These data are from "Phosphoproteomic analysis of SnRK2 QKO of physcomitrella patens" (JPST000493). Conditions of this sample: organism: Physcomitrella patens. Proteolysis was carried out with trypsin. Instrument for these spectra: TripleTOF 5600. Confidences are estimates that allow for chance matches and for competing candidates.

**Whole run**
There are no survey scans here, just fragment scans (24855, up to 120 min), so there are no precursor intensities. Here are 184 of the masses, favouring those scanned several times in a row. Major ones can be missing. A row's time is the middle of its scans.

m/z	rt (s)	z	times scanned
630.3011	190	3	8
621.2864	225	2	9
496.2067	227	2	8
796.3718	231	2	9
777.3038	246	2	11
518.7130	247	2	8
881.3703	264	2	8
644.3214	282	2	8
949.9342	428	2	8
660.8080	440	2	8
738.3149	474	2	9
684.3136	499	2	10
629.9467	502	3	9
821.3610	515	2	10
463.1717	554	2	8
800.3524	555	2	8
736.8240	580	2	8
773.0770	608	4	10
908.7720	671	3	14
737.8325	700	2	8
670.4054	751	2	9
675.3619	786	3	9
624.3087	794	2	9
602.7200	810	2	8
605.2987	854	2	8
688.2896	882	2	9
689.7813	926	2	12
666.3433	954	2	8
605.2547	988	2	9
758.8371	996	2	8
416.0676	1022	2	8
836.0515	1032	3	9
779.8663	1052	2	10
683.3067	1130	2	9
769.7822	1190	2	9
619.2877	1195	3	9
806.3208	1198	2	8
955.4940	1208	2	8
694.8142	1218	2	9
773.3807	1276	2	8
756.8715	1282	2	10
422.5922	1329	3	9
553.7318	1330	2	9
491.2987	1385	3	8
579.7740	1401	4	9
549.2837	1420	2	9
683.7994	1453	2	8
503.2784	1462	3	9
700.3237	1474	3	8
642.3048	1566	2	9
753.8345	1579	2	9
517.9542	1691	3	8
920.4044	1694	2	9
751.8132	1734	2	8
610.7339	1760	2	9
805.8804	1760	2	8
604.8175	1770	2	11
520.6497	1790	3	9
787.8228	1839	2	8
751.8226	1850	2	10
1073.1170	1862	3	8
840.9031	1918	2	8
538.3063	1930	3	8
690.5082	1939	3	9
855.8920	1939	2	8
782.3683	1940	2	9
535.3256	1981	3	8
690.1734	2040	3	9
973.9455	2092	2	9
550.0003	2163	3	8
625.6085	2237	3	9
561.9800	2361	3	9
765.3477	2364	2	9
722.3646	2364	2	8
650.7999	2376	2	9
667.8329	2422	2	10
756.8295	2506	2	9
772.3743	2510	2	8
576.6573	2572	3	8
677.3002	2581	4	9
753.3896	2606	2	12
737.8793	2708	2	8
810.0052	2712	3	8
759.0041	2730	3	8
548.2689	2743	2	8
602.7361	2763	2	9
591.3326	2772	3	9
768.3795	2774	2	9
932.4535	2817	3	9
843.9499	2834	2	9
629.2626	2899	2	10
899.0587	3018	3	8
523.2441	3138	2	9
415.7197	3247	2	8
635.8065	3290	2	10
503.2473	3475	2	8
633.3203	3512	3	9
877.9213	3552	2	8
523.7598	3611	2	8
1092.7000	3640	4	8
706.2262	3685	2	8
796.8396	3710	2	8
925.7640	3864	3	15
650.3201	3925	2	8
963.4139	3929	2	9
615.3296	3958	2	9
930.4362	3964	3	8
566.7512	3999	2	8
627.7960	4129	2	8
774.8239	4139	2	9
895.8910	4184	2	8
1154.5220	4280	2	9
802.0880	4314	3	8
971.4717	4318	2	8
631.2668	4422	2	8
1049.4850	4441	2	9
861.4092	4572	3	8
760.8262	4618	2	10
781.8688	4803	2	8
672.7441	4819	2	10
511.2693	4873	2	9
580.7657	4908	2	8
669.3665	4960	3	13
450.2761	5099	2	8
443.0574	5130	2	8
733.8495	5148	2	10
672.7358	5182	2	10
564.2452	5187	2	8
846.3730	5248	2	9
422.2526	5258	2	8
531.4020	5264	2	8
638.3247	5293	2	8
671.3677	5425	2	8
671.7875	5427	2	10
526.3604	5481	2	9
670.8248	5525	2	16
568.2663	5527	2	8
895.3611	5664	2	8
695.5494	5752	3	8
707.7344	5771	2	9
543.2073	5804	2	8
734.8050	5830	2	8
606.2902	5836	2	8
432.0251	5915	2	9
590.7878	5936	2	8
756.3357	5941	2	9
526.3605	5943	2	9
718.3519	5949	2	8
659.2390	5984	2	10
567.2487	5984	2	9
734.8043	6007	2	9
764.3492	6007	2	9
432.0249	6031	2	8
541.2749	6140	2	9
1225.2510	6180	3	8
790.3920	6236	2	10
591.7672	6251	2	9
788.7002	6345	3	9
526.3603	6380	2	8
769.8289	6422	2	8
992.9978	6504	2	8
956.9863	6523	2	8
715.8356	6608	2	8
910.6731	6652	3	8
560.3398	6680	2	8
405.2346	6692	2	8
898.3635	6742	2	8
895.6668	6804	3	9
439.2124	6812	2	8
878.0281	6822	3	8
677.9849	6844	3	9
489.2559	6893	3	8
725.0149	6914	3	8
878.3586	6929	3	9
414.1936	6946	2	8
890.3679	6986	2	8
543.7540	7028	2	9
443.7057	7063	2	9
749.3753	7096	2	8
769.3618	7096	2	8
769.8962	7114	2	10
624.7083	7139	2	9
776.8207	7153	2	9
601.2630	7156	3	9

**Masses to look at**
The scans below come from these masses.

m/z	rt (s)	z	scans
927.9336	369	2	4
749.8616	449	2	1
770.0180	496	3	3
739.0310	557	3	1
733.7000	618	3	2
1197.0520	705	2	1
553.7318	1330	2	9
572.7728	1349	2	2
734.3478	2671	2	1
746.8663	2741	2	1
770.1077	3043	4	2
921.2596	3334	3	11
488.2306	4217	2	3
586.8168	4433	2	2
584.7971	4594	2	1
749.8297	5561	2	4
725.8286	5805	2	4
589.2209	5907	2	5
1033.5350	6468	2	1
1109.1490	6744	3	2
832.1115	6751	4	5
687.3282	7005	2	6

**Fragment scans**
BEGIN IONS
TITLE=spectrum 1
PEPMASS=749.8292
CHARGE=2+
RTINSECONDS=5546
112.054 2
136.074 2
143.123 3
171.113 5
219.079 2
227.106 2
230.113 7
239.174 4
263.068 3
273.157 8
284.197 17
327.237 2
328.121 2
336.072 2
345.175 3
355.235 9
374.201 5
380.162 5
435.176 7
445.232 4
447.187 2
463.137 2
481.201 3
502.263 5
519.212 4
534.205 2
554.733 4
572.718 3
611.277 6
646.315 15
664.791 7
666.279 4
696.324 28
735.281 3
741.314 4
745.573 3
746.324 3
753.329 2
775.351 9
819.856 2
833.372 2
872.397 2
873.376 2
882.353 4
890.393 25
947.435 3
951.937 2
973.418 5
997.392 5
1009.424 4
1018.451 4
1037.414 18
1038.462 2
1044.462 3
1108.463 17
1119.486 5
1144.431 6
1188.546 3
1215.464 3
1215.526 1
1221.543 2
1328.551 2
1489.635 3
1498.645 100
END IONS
Identified fragments: 1144.431 [y10], 572.718 [y10 2+], 1215.464 [y11], 1328.551 [y12], 171.113 [b2], 284.197 [b3], 355.235 [b4], 327.237 [a4], 741.314 [parent-NH3 2+]
First choice: GILAM[Dioxidation]DESNATC[Carbamidomethyl]GK - unlikely

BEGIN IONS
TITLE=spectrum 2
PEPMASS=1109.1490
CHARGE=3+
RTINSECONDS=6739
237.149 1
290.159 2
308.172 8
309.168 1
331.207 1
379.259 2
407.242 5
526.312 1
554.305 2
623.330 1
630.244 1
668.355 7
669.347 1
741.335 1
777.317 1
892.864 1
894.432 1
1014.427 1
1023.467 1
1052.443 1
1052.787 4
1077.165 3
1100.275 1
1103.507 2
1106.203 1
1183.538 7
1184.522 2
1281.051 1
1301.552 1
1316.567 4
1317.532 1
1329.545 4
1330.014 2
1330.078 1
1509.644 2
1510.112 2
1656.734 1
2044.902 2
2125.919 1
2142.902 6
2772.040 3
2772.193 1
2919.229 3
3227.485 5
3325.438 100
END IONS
Identified fragments: 741.335 [y6], 892.864 [y15 2+], 2142.902 [y19], 1329.545 [y24 2+], 2919.229 [y26], 1509.644 [y27 2+], 1052.443 [y28 3+], 308.172 [b3], 407.242 [b4], 554.305 [b5], 668.355 [b6], 894.432 [b8], 1183.538 [b11], 1014.427 [y18-H2O 2+], 2044.902 [y19-H3PO4], 290.159 [b3-H2O], 526.312 [a5], 3325.438 [parent], 1052.787 [y28 3+ isotope]
First choice: AVHVFNPESSDPSSSNQQNEDEVSSRS[Phospho]PSK - possible; else AVHVFNPESSDPSSSNQQNEDEVSSRSPS[Phospho]K - unlikely; else AVHVFNPESSDPSSSNQQNEDEVSS[Phospho]RSPSK - unlikely

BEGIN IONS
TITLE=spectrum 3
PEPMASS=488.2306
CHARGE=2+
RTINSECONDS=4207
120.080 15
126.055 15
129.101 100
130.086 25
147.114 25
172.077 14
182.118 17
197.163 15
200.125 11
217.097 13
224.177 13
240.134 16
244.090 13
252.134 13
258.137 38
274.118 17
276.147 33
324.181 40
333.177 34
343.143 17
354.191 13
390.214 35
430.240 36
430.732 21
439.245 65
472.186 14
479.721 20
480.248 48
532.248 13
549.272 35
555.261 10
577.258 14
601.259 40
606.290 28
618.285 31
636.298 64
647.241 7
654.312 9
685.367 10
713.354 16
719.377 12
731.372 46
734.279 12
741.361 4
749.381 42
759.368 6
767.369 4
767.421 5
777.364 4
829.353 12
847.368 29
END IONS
Identified fragments: 147.114 [y1], 333.177 [y3], 480.248 [y4], 647.241 [y5], 734.279 [y6], 847.368 [y7], 829.353 [b7], 129.101 [y1-H2O], 130.086 [y1-NH3], 549.272 [y5-H3PO4], 636.298 [y6-H3PO4], 749.381 [y7-H3PO4], 224.177 [b2-H2O], 731.372 [b7-H3PO4], 439.245 [parent-H3PO4 2+], 479.721 [parent-NH3 2+], 120.080 [imm. F]
First choice: KLSS[Phospho]FGEK - probable; else KLS[Phospho]SFGEK - unlikely

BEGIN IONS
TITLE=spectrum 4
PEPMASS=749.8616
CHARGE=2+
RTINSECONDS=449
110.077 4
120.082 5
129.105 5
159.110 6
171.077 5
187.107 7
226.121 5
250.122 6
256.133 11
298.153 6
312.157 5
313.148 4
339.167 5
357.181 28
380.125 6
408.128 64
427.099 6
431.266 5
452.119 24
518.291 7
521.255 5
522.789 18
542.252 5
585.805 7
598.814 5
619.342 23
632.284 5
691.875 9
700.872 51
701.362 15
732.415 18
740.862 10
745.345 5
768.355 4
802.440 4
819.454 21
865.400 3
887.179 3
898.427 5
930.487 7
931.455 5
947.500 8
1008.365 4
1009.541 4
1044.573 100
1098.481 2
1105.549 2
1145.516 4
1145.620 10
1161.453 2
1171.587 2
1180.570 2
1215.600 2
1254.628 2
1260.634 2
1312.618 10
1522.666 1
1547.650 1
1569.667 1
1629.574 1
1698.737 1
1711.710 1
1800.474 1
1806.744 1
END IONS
Identified fragments: 431.266 [y5], 518.291 [y6], 619.342 [y7], 732.415 [y8], 819.454 [y9], 947.500 [y10], 1044.573 [y11], 522.789 [y11 2+], 1145.620 [y12], 1312.618 [y13], 187.107 [b2], 802.440 [y9-NH3], 930.487 [y10-NH3], 256.133 [b3-H3PO4], 357.181 [b4-H3PO4], 1254.628 [b14-H3PO4], 159.110 [a2], 700.872 [parent-H3PO4 2+], 740.862 [parent-H2O 2+], 226.121 [int(PQ)]
First choice: SVS[Phospho]TPQSLTSGGGLK - probable

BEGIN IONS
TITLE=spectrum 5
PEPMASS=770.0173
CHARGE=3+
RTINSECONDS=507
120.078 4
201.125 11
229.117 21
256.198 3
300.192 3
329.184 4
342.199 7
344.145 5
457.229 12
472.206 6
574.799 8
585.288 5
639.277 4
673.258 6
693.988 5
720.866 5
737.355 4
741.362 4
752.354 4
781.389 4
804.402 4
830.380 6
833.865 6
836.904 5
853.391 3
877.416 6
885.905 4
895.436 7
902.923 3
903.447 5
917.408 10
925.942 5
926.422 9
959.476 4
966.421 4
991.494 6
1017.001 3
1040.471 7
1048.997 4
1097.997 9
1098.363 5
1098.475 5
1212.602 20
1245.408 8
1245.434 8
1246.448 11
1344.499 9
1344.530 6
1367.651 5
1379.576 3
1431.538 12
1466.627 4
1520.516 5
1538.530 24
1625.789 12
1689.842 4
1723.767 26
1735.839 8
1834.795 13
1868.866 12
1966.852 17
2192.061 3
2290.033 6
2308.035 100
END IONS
Identified fragments: 1212.602 [y11], 1379.576 [y12], 1466.627 [y13], 833.865 [y15 2+], 1723.767 [y16], 926.422 [y17 2+], 1966.852 [y18], 1040.471 [y19 2+], 693.988 [y19 3+], 1097.997 [y20 2+], 229.117 [b2], 342.199 [b3], 457.229 [b4], 585.288 [b5], 752.354 [b14 2+], 895.436 [y9-CH4SO], 741.362 [y14-H3PO4 2+], 1625.789 [y16-H3PO4], 853.391 [y16-H2O 2+], 1834.795 [y17-NH3], 877.416 [y17-H3PO4 2+], 917.408 [y17-H2O 2+], 1868.866 [y18-H3PO4], 991.494 [y19-H3PO4 2+], 1048.997 [y20-H3PO4 2+], 201.125 [a2], 737.355 [parent-H3PO4 3+], 2308.035 [parent], 344.145 [int(DID)], 472.206 [int(DIDQ)]
First choice: IDIDQGSLSS[Phospho]PRGPSQNM[Oxidation]GPR - likely; else IDIDQGSLSSPRGPS[Phospho]QNM[Oxidation]GPR - unlikely; else IDIDQGSLS[Phospho]SPRGPSQNM[Oxidation]GPR - unlikely

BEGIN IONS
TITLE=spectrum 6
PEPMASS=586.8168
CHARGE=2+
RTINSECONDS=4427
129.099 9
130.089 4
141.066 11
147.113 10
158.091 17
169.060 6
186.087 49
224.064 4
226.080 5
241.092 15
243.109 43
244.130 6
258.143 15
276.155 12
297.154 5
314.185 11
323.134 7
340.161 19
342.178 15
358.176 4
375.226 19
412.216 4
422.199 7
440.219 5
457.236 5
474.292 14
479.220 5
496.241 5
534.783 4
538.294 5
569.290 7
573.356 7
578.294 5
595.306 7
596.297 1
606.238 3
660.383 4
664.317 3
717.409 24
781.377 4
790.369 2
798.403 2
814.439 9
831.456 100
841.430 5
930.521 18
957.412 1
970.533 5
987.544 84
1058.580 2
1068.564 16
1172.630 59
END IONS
Identified fragments: 147.113 [y1], 276.155 [y2], 375.226 [y3], 474.292 [y4], 573.356 [y5], 660.383 [y6], 717.409 [y7], 831.456 [y8], 930.521 [y9], 987.544 [y10], 1058.580 [y11], 186.087 [b2], 243.109 [b3], 342.178 [b4], 798.403 [b9], 130.089 [y1-NH3], 258.143 [y2-H2O], 814.439 [y8-NH3], 970.533 [y10-NH3], 169.060 [b2-NH3], 226.080 [b3-NH3], 781.377 [b9-NH3], 158.091 [a2], 578.294 [parent-NH3 2+], 1172.630 [parent], 244.130 [int(GSV)]
First choice: NAGVNGSVVVEK - confident

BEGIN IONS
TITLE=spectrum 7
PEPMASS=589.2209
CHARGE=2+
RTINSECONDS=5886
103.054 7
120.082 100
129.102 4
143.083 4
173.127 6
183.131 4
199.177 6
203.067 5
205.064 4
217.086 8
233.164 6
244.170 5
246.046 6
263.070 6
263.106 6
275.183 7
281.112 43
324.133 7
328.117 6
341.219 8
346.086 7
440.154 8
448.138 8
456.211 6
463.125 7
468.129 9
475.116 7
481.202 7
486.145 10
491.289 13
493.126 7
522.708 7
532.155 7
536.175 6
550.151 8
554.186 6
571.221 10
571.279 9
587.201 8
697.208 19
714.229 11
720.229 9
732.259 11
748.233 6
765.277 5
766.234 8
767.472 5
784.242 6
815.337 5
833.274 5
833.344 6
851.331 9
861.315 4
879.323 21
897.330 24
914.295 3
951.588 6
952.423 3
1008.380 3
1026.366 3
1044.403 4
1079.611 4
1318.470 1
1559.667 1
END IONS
Identified fragments: 281.112 [y2], 346.086 [b3], 493.126 [b4], 550.151 [b5], 697.208 [b6], 784.242 [b7], 897.330 [b8], 1044.403 [b9], 263.106 [y2-H2O], 475.116 [b4-H2O], 486.145 [b5-CH4SO], 766.234 [b7-H2O], 879.323 [b8-H2O], 203.067 [a2], 205.064 [int(M[Oxidation]G)], 263.070 [int(DM[Oxidation])], 120.082 [imm. F]
First choice: DDDM[Oxidation]GFSLFD - confident

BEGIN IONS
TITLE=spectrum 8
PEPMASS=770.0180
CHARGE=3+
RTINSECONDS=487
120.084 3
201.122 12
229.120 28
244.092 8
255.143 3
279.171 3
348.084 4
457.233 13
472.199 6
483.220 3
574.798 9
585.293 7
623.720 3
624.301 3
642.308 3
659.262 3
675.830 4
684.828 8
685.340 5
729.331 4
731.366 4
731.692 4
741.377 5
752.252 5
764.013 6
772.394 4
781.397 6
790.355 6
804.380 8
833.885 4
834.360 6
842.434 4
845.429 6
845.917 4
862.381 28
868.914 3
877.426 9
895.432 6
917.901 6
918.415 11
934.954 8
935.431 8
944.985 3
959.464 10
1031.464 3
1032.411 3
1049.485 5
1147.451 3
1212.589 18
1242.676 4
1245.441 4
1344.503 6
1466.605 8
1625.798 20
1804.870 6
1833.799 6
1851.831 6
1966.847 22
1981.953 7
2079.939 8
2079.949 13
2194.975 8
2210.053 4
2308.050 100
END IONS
Identified fragments: 1212.589 [y11], 1466.605 [y13], 790.355 [y14 2+], 833.885 [y15 2+], 862.381 [y16 2+], 1851.831 [y17], 1966.847 [y18], 2079.939 [y19], 2194.975 [y20], 229.120 [b2], 457.233 [b4], 585.293 [b5], 642.308 [b6], 729.331 [b7], 842.434 [b8], 255.143 [y2-NH3], 684.828 [y13-H3PO4 2+], 741.377 [y14-H3PO4 2+], 1625.798 [y16-H3PO4], 1833.799 [y17-H2O], 877.426 [y17-H3PO4 2+], 917.901 [y17-NH3 2+], 934.954 [y18-H3PO4 2+], 1981.953 [y19-H3PO4], 1031.464 [y19-H2O 2+], 624.301 [b6-H2O], 201.122 [a2], 764.013 [parent-H2O 3+], 2308.050 [parent], 244.092 [int(DQ)]
First choice: IDIDQGSLSS[Phospho]PRGPSQNM[Oxidation]GPR - likely; else IDIDQGSLS[Phospho]SPRGPSQNM[Oxidation]GPR - unlikely; else IDIDQGSLSSPRGPS[Phospho]QNM[Oxidation]GPR - unlikely

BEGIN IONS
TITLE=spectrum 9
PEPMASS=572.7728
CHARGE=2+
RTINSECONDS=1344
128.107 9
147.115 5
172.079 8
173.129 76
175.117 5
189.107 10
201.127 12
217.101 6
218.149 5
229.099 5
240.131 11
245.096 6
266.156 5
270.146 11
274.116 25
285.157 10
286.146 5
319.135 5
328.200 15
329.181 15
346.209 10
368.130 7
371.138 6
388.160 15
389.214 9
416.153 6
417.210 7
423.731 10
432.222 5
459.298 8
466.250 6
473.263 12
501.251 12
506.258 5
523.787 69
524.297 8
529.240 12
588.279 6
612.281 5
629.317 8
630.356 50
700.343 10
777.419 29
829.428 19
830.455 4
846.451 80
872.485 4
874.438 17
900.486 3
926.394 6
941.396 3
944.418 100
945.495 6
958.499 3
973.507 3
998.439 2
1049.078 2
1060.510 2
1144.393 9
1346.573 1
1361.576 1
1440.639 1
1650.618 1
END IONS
Identified fragments: 147.115 [y1], 218.149 [y2], 346.209 [y3], 459.298 [y4], 630.356 [y6], 777.419 [y7], 389.214 [y7 2+], 944.418 [y8], 201.127 [b2], 998.439 [b9], 328.200 [y3-H2O], 329.181 [y3-NH3], 846.451 [y8-H3PO4], 423.731 [y8-H3PO4 2+], 473.263 [y9-H3PO4 2+], 270.146 [b3-H3PO4], 417.210 [b4-H3PO4], 588.279 [b6-H3PO4], 829.428 [b8-H3PO4], 173.129 [a2], 523.787 [parent-H3PO4 2+], 285.157 [int(GNL)], 432.222 [int(FGNL)]
First choice: TVS[Phospho]FGNLQAK - confident

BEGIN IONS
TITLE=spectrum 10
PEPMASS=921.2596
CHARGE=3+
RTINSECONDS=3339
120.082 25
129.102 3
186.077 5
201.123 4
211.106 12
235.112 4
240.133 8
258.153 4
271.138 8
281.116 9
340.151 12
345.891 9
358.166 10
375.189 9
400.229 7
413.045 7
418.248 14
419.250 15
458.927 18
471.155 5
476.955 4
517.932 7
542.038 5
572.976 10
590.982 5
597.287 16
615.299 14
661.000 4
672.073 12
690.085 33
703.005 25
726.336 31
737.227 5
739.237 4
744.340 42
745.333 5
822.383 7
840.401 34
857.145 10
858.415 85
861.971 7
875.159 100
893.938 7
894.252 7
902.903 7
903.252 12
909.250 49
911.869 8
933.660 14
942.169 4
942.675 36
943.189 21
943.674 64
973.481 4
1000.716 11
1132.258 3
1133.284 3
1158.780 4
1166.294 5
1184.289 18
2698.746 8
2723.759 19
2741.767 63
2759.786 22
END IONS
Identified fragments: nothing assigned
First choice: no peptide assigned

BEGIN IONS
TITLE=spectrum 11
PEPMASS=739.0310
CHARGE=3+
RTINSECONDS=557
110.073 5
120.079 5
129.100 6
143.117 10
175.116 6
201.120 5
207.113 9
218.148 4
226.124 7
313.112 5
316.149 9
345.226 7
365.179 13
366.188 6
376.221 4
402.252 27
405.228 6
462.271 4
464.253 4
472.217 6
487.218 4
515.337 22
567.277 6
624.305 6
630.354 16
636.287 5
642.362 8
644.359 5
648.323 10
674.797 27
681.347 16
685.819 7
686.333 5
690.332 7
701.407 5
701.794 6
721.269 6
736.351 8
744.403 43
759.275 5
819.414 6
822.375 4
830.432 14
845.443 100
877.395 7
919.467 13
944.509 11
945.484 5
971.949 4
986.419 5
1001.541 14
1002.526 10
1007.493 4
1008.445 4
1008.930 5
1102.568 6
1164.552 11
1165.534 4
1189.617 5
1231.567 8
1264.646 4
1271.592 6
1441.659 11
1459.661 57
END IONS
Identified fragments: 175.116 [y1], 345.226 [y3], 402.252 [y4], 515.337 [y5], 630.354 [y6], 744.403 [y7], 845.443 [y8], 944.509 [y9], 1001.541 [y10], 1102.568 [y11], 1189.617 [y12], 1271.592 [b12], 636.287 [b12 2+], 685.819 [b13 2+], 736.351 [b14 2+], 464.253 [y9-NH3 2+], 1008.445 [b9-H2O], 143.117 [a2], 110.073 [imm. H]
First choice: AVC[Carbamidomethyl]VVH[Oxidation]NETSTGVTNDIGAVR - likely

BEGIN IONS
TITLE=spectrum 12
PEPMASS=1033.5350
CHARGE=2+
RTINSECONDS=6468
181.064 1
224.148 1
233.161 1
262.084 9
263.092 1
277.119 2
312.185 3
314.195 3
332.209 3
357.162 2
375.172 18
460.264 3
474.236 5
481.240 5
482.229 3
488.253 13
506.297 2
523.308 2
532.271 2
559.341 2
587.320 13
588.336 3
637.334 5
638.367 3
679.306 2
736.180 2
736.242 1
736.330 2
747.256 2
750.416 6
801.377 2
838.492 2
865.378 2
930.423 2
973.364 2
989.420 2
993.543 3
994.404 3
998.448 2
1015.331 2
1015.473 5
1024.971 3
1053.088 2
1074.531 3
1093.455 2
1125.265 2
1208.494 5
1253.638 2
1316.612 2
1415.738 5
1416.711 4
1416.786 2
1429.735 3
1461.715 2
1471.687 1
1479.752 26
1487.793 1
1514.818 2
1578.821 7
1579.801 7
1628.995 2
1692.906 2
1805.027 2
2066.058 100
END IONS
Identified fragments: 481.240 [y4], 637.334 [y6], 750.416 [y7], 993.543 [y10], 1253.638 [y12], 1479.752 [y14], 1578.821 [y15], 262.084 [b2], 375.172 [b3], 488.253 [b4], 587.320 [b5], 1429.735 [b13], 1461.715 [y14-H2O], 1514.818 [y15-CH4SO], 357.162 [b3-H2O], 2066.058 [parent]
First choice: NM[Oxidation]IIVPEM[Oxidation]IGSVIGVYNGK - confident

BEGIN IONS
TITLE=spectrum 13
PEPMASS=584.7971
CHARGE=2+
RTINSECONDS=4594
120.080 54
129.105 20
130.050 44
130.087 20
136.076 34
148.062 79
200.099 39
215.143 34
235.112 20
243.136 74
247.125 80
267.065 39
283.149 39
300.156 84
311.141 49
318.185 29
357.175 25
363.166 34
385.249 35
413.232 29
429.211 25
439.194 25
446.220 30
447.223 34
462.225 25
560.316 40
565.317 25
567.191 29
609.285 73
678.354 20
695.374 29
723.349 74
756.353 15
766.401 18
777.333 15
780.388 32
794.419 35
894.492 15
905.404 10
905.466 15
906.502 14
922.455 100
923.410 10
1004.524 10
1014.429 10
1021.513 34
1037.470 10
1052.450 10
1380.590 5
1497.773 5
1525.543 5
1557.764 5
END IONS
Identified fragments: 148.062 [y1], 247.125 [y2], 446.220 [y4], 609.285 [y5], 756.353 [y6], 243.136 [b2], 300.156 [b3], 413.232 [b4], 560.316 [b5], 794.419 [b7], 922.455 [b8], 130.050 [y1-H2O], 357.175 [y3-H2O], 1004.524 [b9-NH3], 215.143 [a2], 363.166 [int(YAQ)], 447.223 [int(EGIF)], 120.080 [imm. F], 136.076 [imm. Y]
First choice: IEGIFYAQVE - confident

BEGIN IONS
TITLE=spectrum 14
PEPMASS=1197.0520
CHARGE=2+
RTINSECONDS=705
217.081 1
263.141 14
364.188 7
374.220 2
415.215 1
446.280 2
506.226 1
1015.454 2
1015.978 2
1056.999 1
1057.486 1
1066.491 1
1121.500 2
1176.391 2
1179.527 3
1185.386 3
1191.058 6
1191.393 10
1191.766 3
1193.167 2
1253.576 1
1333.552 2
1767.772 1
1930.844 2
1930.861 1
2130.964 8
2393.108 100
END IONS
Identified fragments: 263.141 [y2], 364.188 [y3], 217.081 [b2], 415.215 [b4], 1253.576 [b11], 1767.772 [b15], 1930.844 [b16], 1015.454 [b17 2+], 2130.964 [b18], 1056.999 [b18-H2O 2+], 1057.486 [b18-NH3 2+]
First choice: SEVVGQFYDDLRNEDYVTPF - probable

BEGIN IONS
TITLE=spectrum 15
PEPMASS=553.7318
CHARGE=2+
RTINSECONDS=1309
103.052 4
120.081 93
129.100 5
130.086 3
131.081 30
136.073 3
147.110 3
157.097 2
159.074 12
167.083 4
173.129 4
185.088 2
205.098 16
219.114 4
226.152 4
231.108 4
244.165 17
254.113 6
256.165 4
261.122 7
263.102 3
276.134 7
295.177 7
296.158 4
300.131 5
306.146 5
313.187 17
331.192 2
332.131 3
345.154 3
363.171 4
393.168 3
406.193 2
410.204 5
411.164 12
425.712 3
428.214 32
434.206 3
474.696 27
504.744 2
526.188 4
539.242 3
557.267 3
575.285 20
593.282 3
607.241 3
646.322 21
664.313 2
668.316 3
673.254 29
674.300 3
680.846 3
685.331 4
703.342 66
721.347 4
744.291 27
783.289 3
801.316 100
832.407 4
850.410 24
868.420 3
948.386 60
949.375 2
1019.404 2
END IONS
Identified fragments: 244.165 [y2], 411.164 [y3], 526.188 [y4], 673.254 [y5], 744.291 [y6], 801.316 [y7], 948.386 [y8], 474.696 [y8 2+], 1019.404 [y9], 159.074 [b2], 306.146 [b3], 363.171 [b4], 434.206 [b5], 129.100 [y1-H2O], 130.086 [y1-NH3], 226.152 [y2-H2O], 313.187 [y3-H3PO4], 428.214 [y4-H3PO4], 575.285 [y5-H3PO4], 646.322 [y6-H3PO4], 703.342 [y7-H3PO4], 850.410 [y8-H3PO4], 425.712 [y8-H3PO4 2+], 345.154 [b4-H2O], 131.081 [a2], 504.744 [parent-H3PO4 2+], 205.098 [int(FG)], 219.114 [int(AF)], 263.102 [int(FD)], 276.134 [int(AFG)], 120.081 [imm. F]
First choice: SAFGAFDS[Phospho]PK - confident

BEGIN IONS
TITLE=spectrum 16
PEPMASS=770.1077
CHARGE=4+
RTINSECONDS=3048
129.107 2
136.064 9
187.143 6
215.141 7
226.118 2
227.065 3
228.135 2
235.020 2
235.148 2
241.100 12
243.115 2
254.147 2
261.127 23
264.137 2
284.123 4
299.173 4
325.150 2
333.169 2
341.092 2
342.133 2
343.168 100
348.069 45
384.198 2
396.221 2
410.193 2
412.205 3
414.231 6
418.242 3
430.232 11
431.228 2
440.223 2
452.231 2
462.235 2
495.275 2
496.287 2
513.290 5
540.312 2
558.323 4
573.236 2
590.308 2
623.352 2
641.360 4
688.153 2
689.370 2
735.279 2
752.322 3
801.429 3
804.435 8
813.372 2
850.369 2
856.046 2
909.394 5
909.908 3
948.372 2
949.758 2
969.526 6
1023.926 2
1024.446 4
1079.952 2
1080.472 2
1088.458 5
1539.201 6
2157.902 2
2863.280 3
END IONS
Identified fragments: 430.232 [y4], 558.323 [y5], 801.429 [y7], 969.526 [y9], 909.394 [y14 2+], 1023.926 [y16 2+], 2863.280 [y23], 215.141 [b2], 414.231 [b4], 641.360 [b6], 804.435 [b7], 540.312 [y5-H2O], 2157.902 [y17-NH3], 396.221 [b4-H2O], 623.352 [b6-H2O], 187.143 [a2], 1539.201 [parent 2+], 226.118 [int(PAG)], 284.123 [int(PGE)], 299.173 [int(QAV)], 342.133 [int(PDE)], 462.235 [int(AVQY)]
First choice: TLQAVQYVQDNPDEVC[Glutathione]PAGWKPGEK - unlikely

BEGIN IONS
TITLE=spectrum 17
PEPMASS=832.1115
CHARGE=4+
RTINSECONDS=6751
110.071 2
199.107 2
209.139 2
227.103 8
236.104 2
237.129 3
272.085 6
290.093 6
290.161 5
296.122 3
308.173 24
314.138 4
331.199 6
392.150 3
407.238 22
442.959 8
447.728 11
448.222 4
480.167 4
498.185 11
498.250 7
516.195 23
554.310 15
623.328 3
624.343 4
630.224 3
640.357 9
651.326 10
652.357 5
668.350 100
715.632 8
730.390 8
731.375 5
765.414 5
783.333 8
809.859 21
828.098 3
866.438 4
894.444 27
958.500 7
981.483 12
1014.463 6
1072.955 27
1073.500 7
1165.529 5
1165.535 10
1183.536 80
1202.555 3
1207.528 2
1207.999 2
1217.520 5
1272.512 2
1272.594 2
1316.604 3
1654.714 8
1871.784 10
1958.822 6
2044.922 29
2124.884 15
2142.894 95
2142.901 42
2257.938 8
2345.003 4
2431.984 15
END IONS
Identified fragments: 331.199 [y3], 1871.784 [y16], 1958.822 [y17], 2142.894 [y19], 2257.938 [y20], 2431.984 [y22], 308.173 [b3], 407.238 [b4], 554.310 [b5], 668.350 [b6], 765.414 [b7], 894.444 [b8], 447.728 [b8 2+], 981.483 [b9], 1183.536 [b11], 730.390 [y7-H3PO4], 958.500 [y9-H3PO4], 1202.555 [y11-H3PO4], 1316.604 [y12-H3PO4], 2044.922 [y19-H3PO4], 2124.884 [y19-H2O], 1207.999 [y22-NH3 2+], 1272.512 [y23-NH3 2+], 290.161 [b3-H2O], 651.326 [b6-NH3], 1165.529 [b11-H2O], 640.357 [a6], 199.107 [int(PE-CO)], 227.103 [int(PE)], 314.138 [int(PES)], 498.250 [int(HVFN)], 516.195 [int(PESSD)], 110.071 [imm. H]
First choice: AVHVFNPESSDPSSSNQQNEDEVSSRS[Phospho]PSK - likely; else AVHVFNPESSDPSSSNQQNEDEVSS[Phospho]RSPSK - unlikely; else AVHVFNPESSDPSSSNQQNEDEVS[Phospho]SRSPSK - unlikely

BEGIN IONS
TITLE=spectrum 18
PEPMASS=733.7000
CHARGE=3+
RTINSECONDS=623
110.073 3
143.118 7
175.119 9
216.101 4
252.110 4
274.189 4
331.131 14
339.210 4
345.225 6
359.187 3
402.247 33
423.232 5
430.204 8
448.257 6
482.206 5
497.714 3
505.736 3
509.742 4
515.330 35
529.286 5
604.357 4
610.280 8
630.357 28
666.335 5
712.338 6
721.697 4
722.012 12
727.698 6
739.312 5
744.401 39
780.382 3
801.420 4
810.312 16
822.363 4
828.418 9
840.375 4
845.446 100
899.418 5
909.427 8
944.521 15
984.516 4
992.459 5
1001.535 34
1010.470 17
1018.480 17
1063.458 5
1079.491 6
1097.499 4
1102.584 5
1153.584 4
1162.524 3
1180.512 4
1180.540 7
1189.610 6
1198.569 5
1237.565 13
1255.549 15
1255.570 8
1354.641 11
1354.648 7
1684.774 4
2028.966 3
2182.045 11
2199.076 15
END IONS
Identified fragments: 175.119 [y1], 274.189 [y2], 345.225 [y3], 402.247 [y4], 515.330 [y5], 630.357 [y6], 744.401 [y7], 845.446 [y8], 423.232 [y8 2+], 944.521 [y9], 1001.535 [y10], 1102.584 [y11], 1189.610 [y12], 2028.966 [y19], 430.204 [b4], 529.286 [b5], 666.335 [b6], 780.382 [b7], 909.427 [b8], 1010.470 [b9], 505.736 [b9 2+], 1097.499 [b10], 1198.569 [b11], 1255.570 [b12], 1354.641 [b13], 1684.774 [b16], 899.418 [b17 2+], 828.418 [y8-NH3], 984.516 [y10-NH3], 992.459 [b9-H2O], 1079.491 [b10-H2O], 1180.540 [b11-H2O], 1237.565 [b12-H2O], 143.118 [a2], 727.698 [parent-H2O 3+], 2199.076 [parent], 252.110 [int(HN)], 110.073 [imm. H]
First choice: AVC[Carbamidomethyl]VVHNETSTGVTNDIGAVR - confident

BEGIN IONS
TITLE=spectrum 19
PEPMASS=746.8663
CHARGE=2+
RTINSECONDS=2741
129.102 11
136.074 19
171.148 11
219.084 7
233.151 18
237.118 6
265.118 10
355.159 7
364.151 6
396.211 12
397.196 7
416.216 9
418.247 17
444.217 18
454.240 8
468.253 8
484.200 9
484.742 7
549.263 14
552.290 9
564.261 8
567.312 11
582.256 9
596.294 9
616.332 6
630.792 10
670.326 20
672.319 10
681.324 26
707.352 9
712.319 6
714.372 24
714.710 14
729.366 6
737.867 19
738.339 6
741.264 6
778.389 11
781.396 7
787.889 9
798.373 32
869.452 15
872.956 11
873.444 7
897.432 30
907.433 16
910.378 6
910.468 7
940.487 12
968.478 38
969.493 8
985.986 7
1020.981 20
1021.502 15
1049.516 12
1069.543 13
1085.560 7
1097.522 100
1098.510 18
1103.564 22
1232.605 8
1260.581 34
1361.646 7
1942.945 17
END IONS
Identified fragments: 233.151 [y2], 396.211 [y3], 596.294 [y5], 1049.516 [y9], 444.217 [b4], 670.326 [b6], 798.373 [b7], 897.432 [b8], 968.478 [b9], 484.742 [b9 2+], 1097.522 [b10], 549.263 [b10 2+], 1260.581 [b11], 630.792 [b11 2+], 1361.646 [b12], 681.324 [b12 2+], 672.319 [b12-H2O 2+], 869.452 [a8], 940.487 [a9], 737.867 [parent-H2O 2+], 265.118 [int(YT)], 355.159 [int(PEQ)], 364.151 [int(AEY)], 136.074 [imm. Y]
First choice: DRATPEQVAEYTL - confident

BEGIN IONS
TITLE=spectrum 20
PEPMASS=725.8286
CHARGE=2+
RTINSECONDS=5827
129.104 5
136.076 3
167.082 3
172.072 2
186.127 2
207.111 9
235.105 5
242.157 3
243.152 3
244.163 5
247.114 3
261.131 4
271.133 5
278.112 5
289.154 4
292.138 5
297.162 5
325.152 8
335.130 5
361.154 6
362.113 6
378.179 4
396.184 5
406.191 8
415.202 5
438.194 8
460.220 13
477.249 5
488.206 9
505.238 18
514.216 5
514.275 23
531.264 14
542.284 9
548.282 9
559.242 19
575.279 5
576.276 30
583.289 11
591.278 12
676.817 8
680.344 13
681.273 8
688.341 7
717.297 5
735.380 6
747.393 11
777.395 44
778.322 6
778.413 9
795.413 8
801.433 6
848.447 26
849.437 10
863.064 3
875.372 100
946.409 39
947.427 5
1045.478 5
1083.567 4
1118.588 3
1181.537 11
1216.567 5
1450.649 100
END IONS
Identified fragments: 514.275 [y4], 681.273 [y5], 778.322 [y6], 875.372 [y7], 438.194 [y7 2+], 946.409 [y8], 1045.478 [y9], 1216.567 [y11], 235.105 [b2], 505.238 [b5], 576.276 [b6], 583.289 [y5-H3PO4], 680.344 [y6-H3PO4], 777.395 [y7-H3PO4], 848.447 [y8-H3PO4], 1118.588 [y11-H3PO4], 488.206 [b5-NH3], 559.242 [b6-NH3], 207.111 [a2], 548.282 [a6], 1450.649 [parent], 172.072 [int(GN)], 362.113 [int(PPS[Phospho])], 136.076 [imm. Y]
First choice: AYGNVAPPS[Phospho]PQNR - confident

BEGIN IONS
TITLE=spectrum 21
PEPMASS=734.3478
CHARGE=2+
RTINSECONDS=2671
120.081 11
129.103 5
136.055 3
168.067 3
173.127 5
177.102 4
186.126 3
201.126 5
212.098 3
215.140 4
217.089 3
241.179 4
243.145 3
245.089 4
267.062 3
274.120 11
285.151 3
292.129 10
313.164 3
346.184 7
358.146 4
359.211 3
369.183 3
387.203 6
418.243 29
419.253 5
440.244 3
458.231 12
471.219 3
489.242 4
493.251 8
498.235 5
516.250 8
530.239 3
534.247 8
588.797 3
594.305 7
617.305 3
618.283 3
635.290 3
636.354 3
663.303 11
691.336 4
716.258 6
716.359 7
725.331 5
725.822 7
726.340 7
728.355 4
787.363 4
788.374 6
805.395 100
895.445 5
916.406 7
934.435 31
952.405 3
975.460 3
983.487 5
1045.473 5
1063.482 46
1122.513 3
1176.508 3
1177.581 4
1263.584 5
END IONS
Identified fragments: 346.184 [y3], 493.251 [y4], 594.305 [y5], 805.395 [y7], 934.435 [y8], 1063.482 [y9], 588.797 [y10 2+], 1263.584 [y11], 292.129 [b3], 534.247 [b5], 663.303 [b6], 975.460 [b9], 1122.513 [b10], 788.374 [y7-NH3], 1045.473 [y9-H2O], 274.120 [b3-H2O], 387.203 [b4-H2O], 516.250 [b5-H2O], 177.102 [a2], 725.331 [parent-H2O 2+], 725.822 [parent-NH3 2+], 120.081 [imm. F]
First choice: GFSLEEPNTFGNR - confident

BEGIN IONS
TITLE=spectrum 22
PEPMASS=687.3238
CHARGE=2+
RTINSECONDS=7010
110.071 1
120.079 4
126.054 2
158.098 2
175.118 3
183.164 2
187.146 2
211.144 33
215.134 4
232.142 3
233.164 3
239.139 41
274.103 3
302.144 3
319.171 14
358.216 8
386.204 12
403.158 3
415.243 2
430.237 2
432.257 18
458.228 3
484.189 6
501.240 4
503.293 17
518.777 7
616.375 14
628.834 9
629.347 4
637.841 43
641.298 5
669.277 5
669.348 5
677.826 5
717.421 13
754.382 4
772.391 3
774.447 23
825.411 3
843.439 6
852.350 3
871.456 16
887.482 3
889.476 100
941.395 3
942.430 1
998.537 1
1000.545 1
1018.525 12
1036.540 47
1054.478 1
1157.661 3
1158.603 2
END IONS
Identified fragments: 175.118 [y1], 432.257 [y3], 503.293 [y4], 616.375 [y5], 774.447 [y7], 941.395 [b9], 637.841 [parent-H3PO4 2+], 677.826 [parent-H2O 2+]
First choice: AAM[Oxidation]T[Phospho]QSALAKER at M+1 - unlikely; else SLKC[Carbamidomethyl]LRES[Phospho]SGR at M+1 - unlikely

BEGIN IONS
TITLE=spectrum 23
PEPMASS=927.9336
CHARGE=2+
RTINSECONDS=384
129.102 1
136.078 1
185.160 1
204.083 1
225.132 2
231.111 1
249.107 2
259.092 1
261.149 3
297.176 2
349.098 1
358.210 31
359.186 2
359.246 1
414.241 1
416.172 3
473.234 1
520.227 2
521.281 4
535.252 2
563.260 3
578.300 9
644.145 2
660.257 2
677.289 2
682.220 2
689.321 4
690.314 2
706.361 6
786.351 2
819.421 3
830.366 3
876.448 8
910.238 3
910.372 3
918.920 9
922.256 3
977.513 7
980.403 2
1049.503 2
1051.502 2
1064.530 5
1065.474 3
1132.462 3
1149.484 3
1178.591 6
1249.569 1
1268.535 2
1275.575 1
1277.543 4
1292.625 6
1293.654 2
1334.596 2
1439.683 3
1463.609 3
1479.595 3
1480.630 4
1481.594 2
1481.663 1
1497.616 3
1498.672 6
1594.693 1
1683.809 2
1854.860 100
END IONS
Identified fragments: 358.210 [y4], 521.281 [y5], 578.300 [y6], 706.361 [y7], 819.421 [y8], 876.448 [y9], 977.513 [y10], 1064.530 [y11], 1178.591 [y12], 1292.625 [y13], 1439.683 [y14], 416.172 [b4], 677.289 [b6], 1334.596 [b13], 1594.693 [b15], 129.102 [y1-H2O], 689.321 [y7-NH3], 1275.575 [y13-NH3], 660.257 [b6-NH3], 1480.630 [b14-NH3], 918.920 [parent-H2O 2+], 1854.860 [parent], 136.078 [imm. Y]
First choice: TAENFNNSTGLQGYPGGK - confident

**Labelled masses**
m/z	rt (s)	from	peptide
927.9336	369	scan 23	TAENFNNSTGLQGYPGGK
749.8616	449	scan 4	SVS[Phospho]TPQSLTSGGGLK
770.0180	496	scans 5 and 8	IDIDQGSLSS[Phospho]PRGPSQNM[Oxidation]GPR (site uncertain)
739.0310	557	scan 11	AVC[Carbamidomethyl]VVH[Oxidation]NETSTGVTNDIGAVR (uncertain)
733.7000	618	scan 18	AVC[Carbamidomethyl]VVHNETSTGVTNDIGAVR
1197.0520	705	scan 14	SEVVGQFYDDLRNEDYVTPF
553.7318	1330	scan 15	SAFGAFDS[Phospho]PK
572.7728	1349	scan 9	TVS[Phospho]FGNLQAK
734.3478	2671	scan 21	GFSLEEPNTFGNR
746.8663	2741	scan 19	DRATPEQVAEYTL
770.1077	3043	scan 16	TLQAVQYVQDNPDEVC[Glutathione]PAGWKPGEK (only a guess)
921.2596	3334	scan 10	unassigned
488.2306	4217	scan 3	KLSS[Phospho]FGEK (site uncertain)
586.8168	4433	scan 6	NAGVNGSVVVEK
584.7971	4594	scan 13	IEGIFYAQVE
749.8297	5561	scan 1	GILAM[Dioxidation]DESNATC[Carbamidomethyl]GK (only a guess)
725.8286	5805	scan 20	AYGNVAPPS[Phospho]PQNR
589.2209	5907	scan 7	DDDM[Oxidation]GFSLFD
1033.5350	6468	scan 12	NM[Oxidation]IIVPEM[Oxidation]IGSVIGVYNGK
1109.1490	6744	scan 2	AVHVFNPESSDPSSSNQQNEDEVSSRS[Phospho]PSK (site uncertain)
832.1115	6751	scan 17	AVHVFNPESSDPSSSNQQNEDEVSSRS[Phospho]PSK (site uncertain)
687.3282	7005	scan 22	AAM[Oxidation]T[Phospho]QSALAKER at M+1 (only a guess)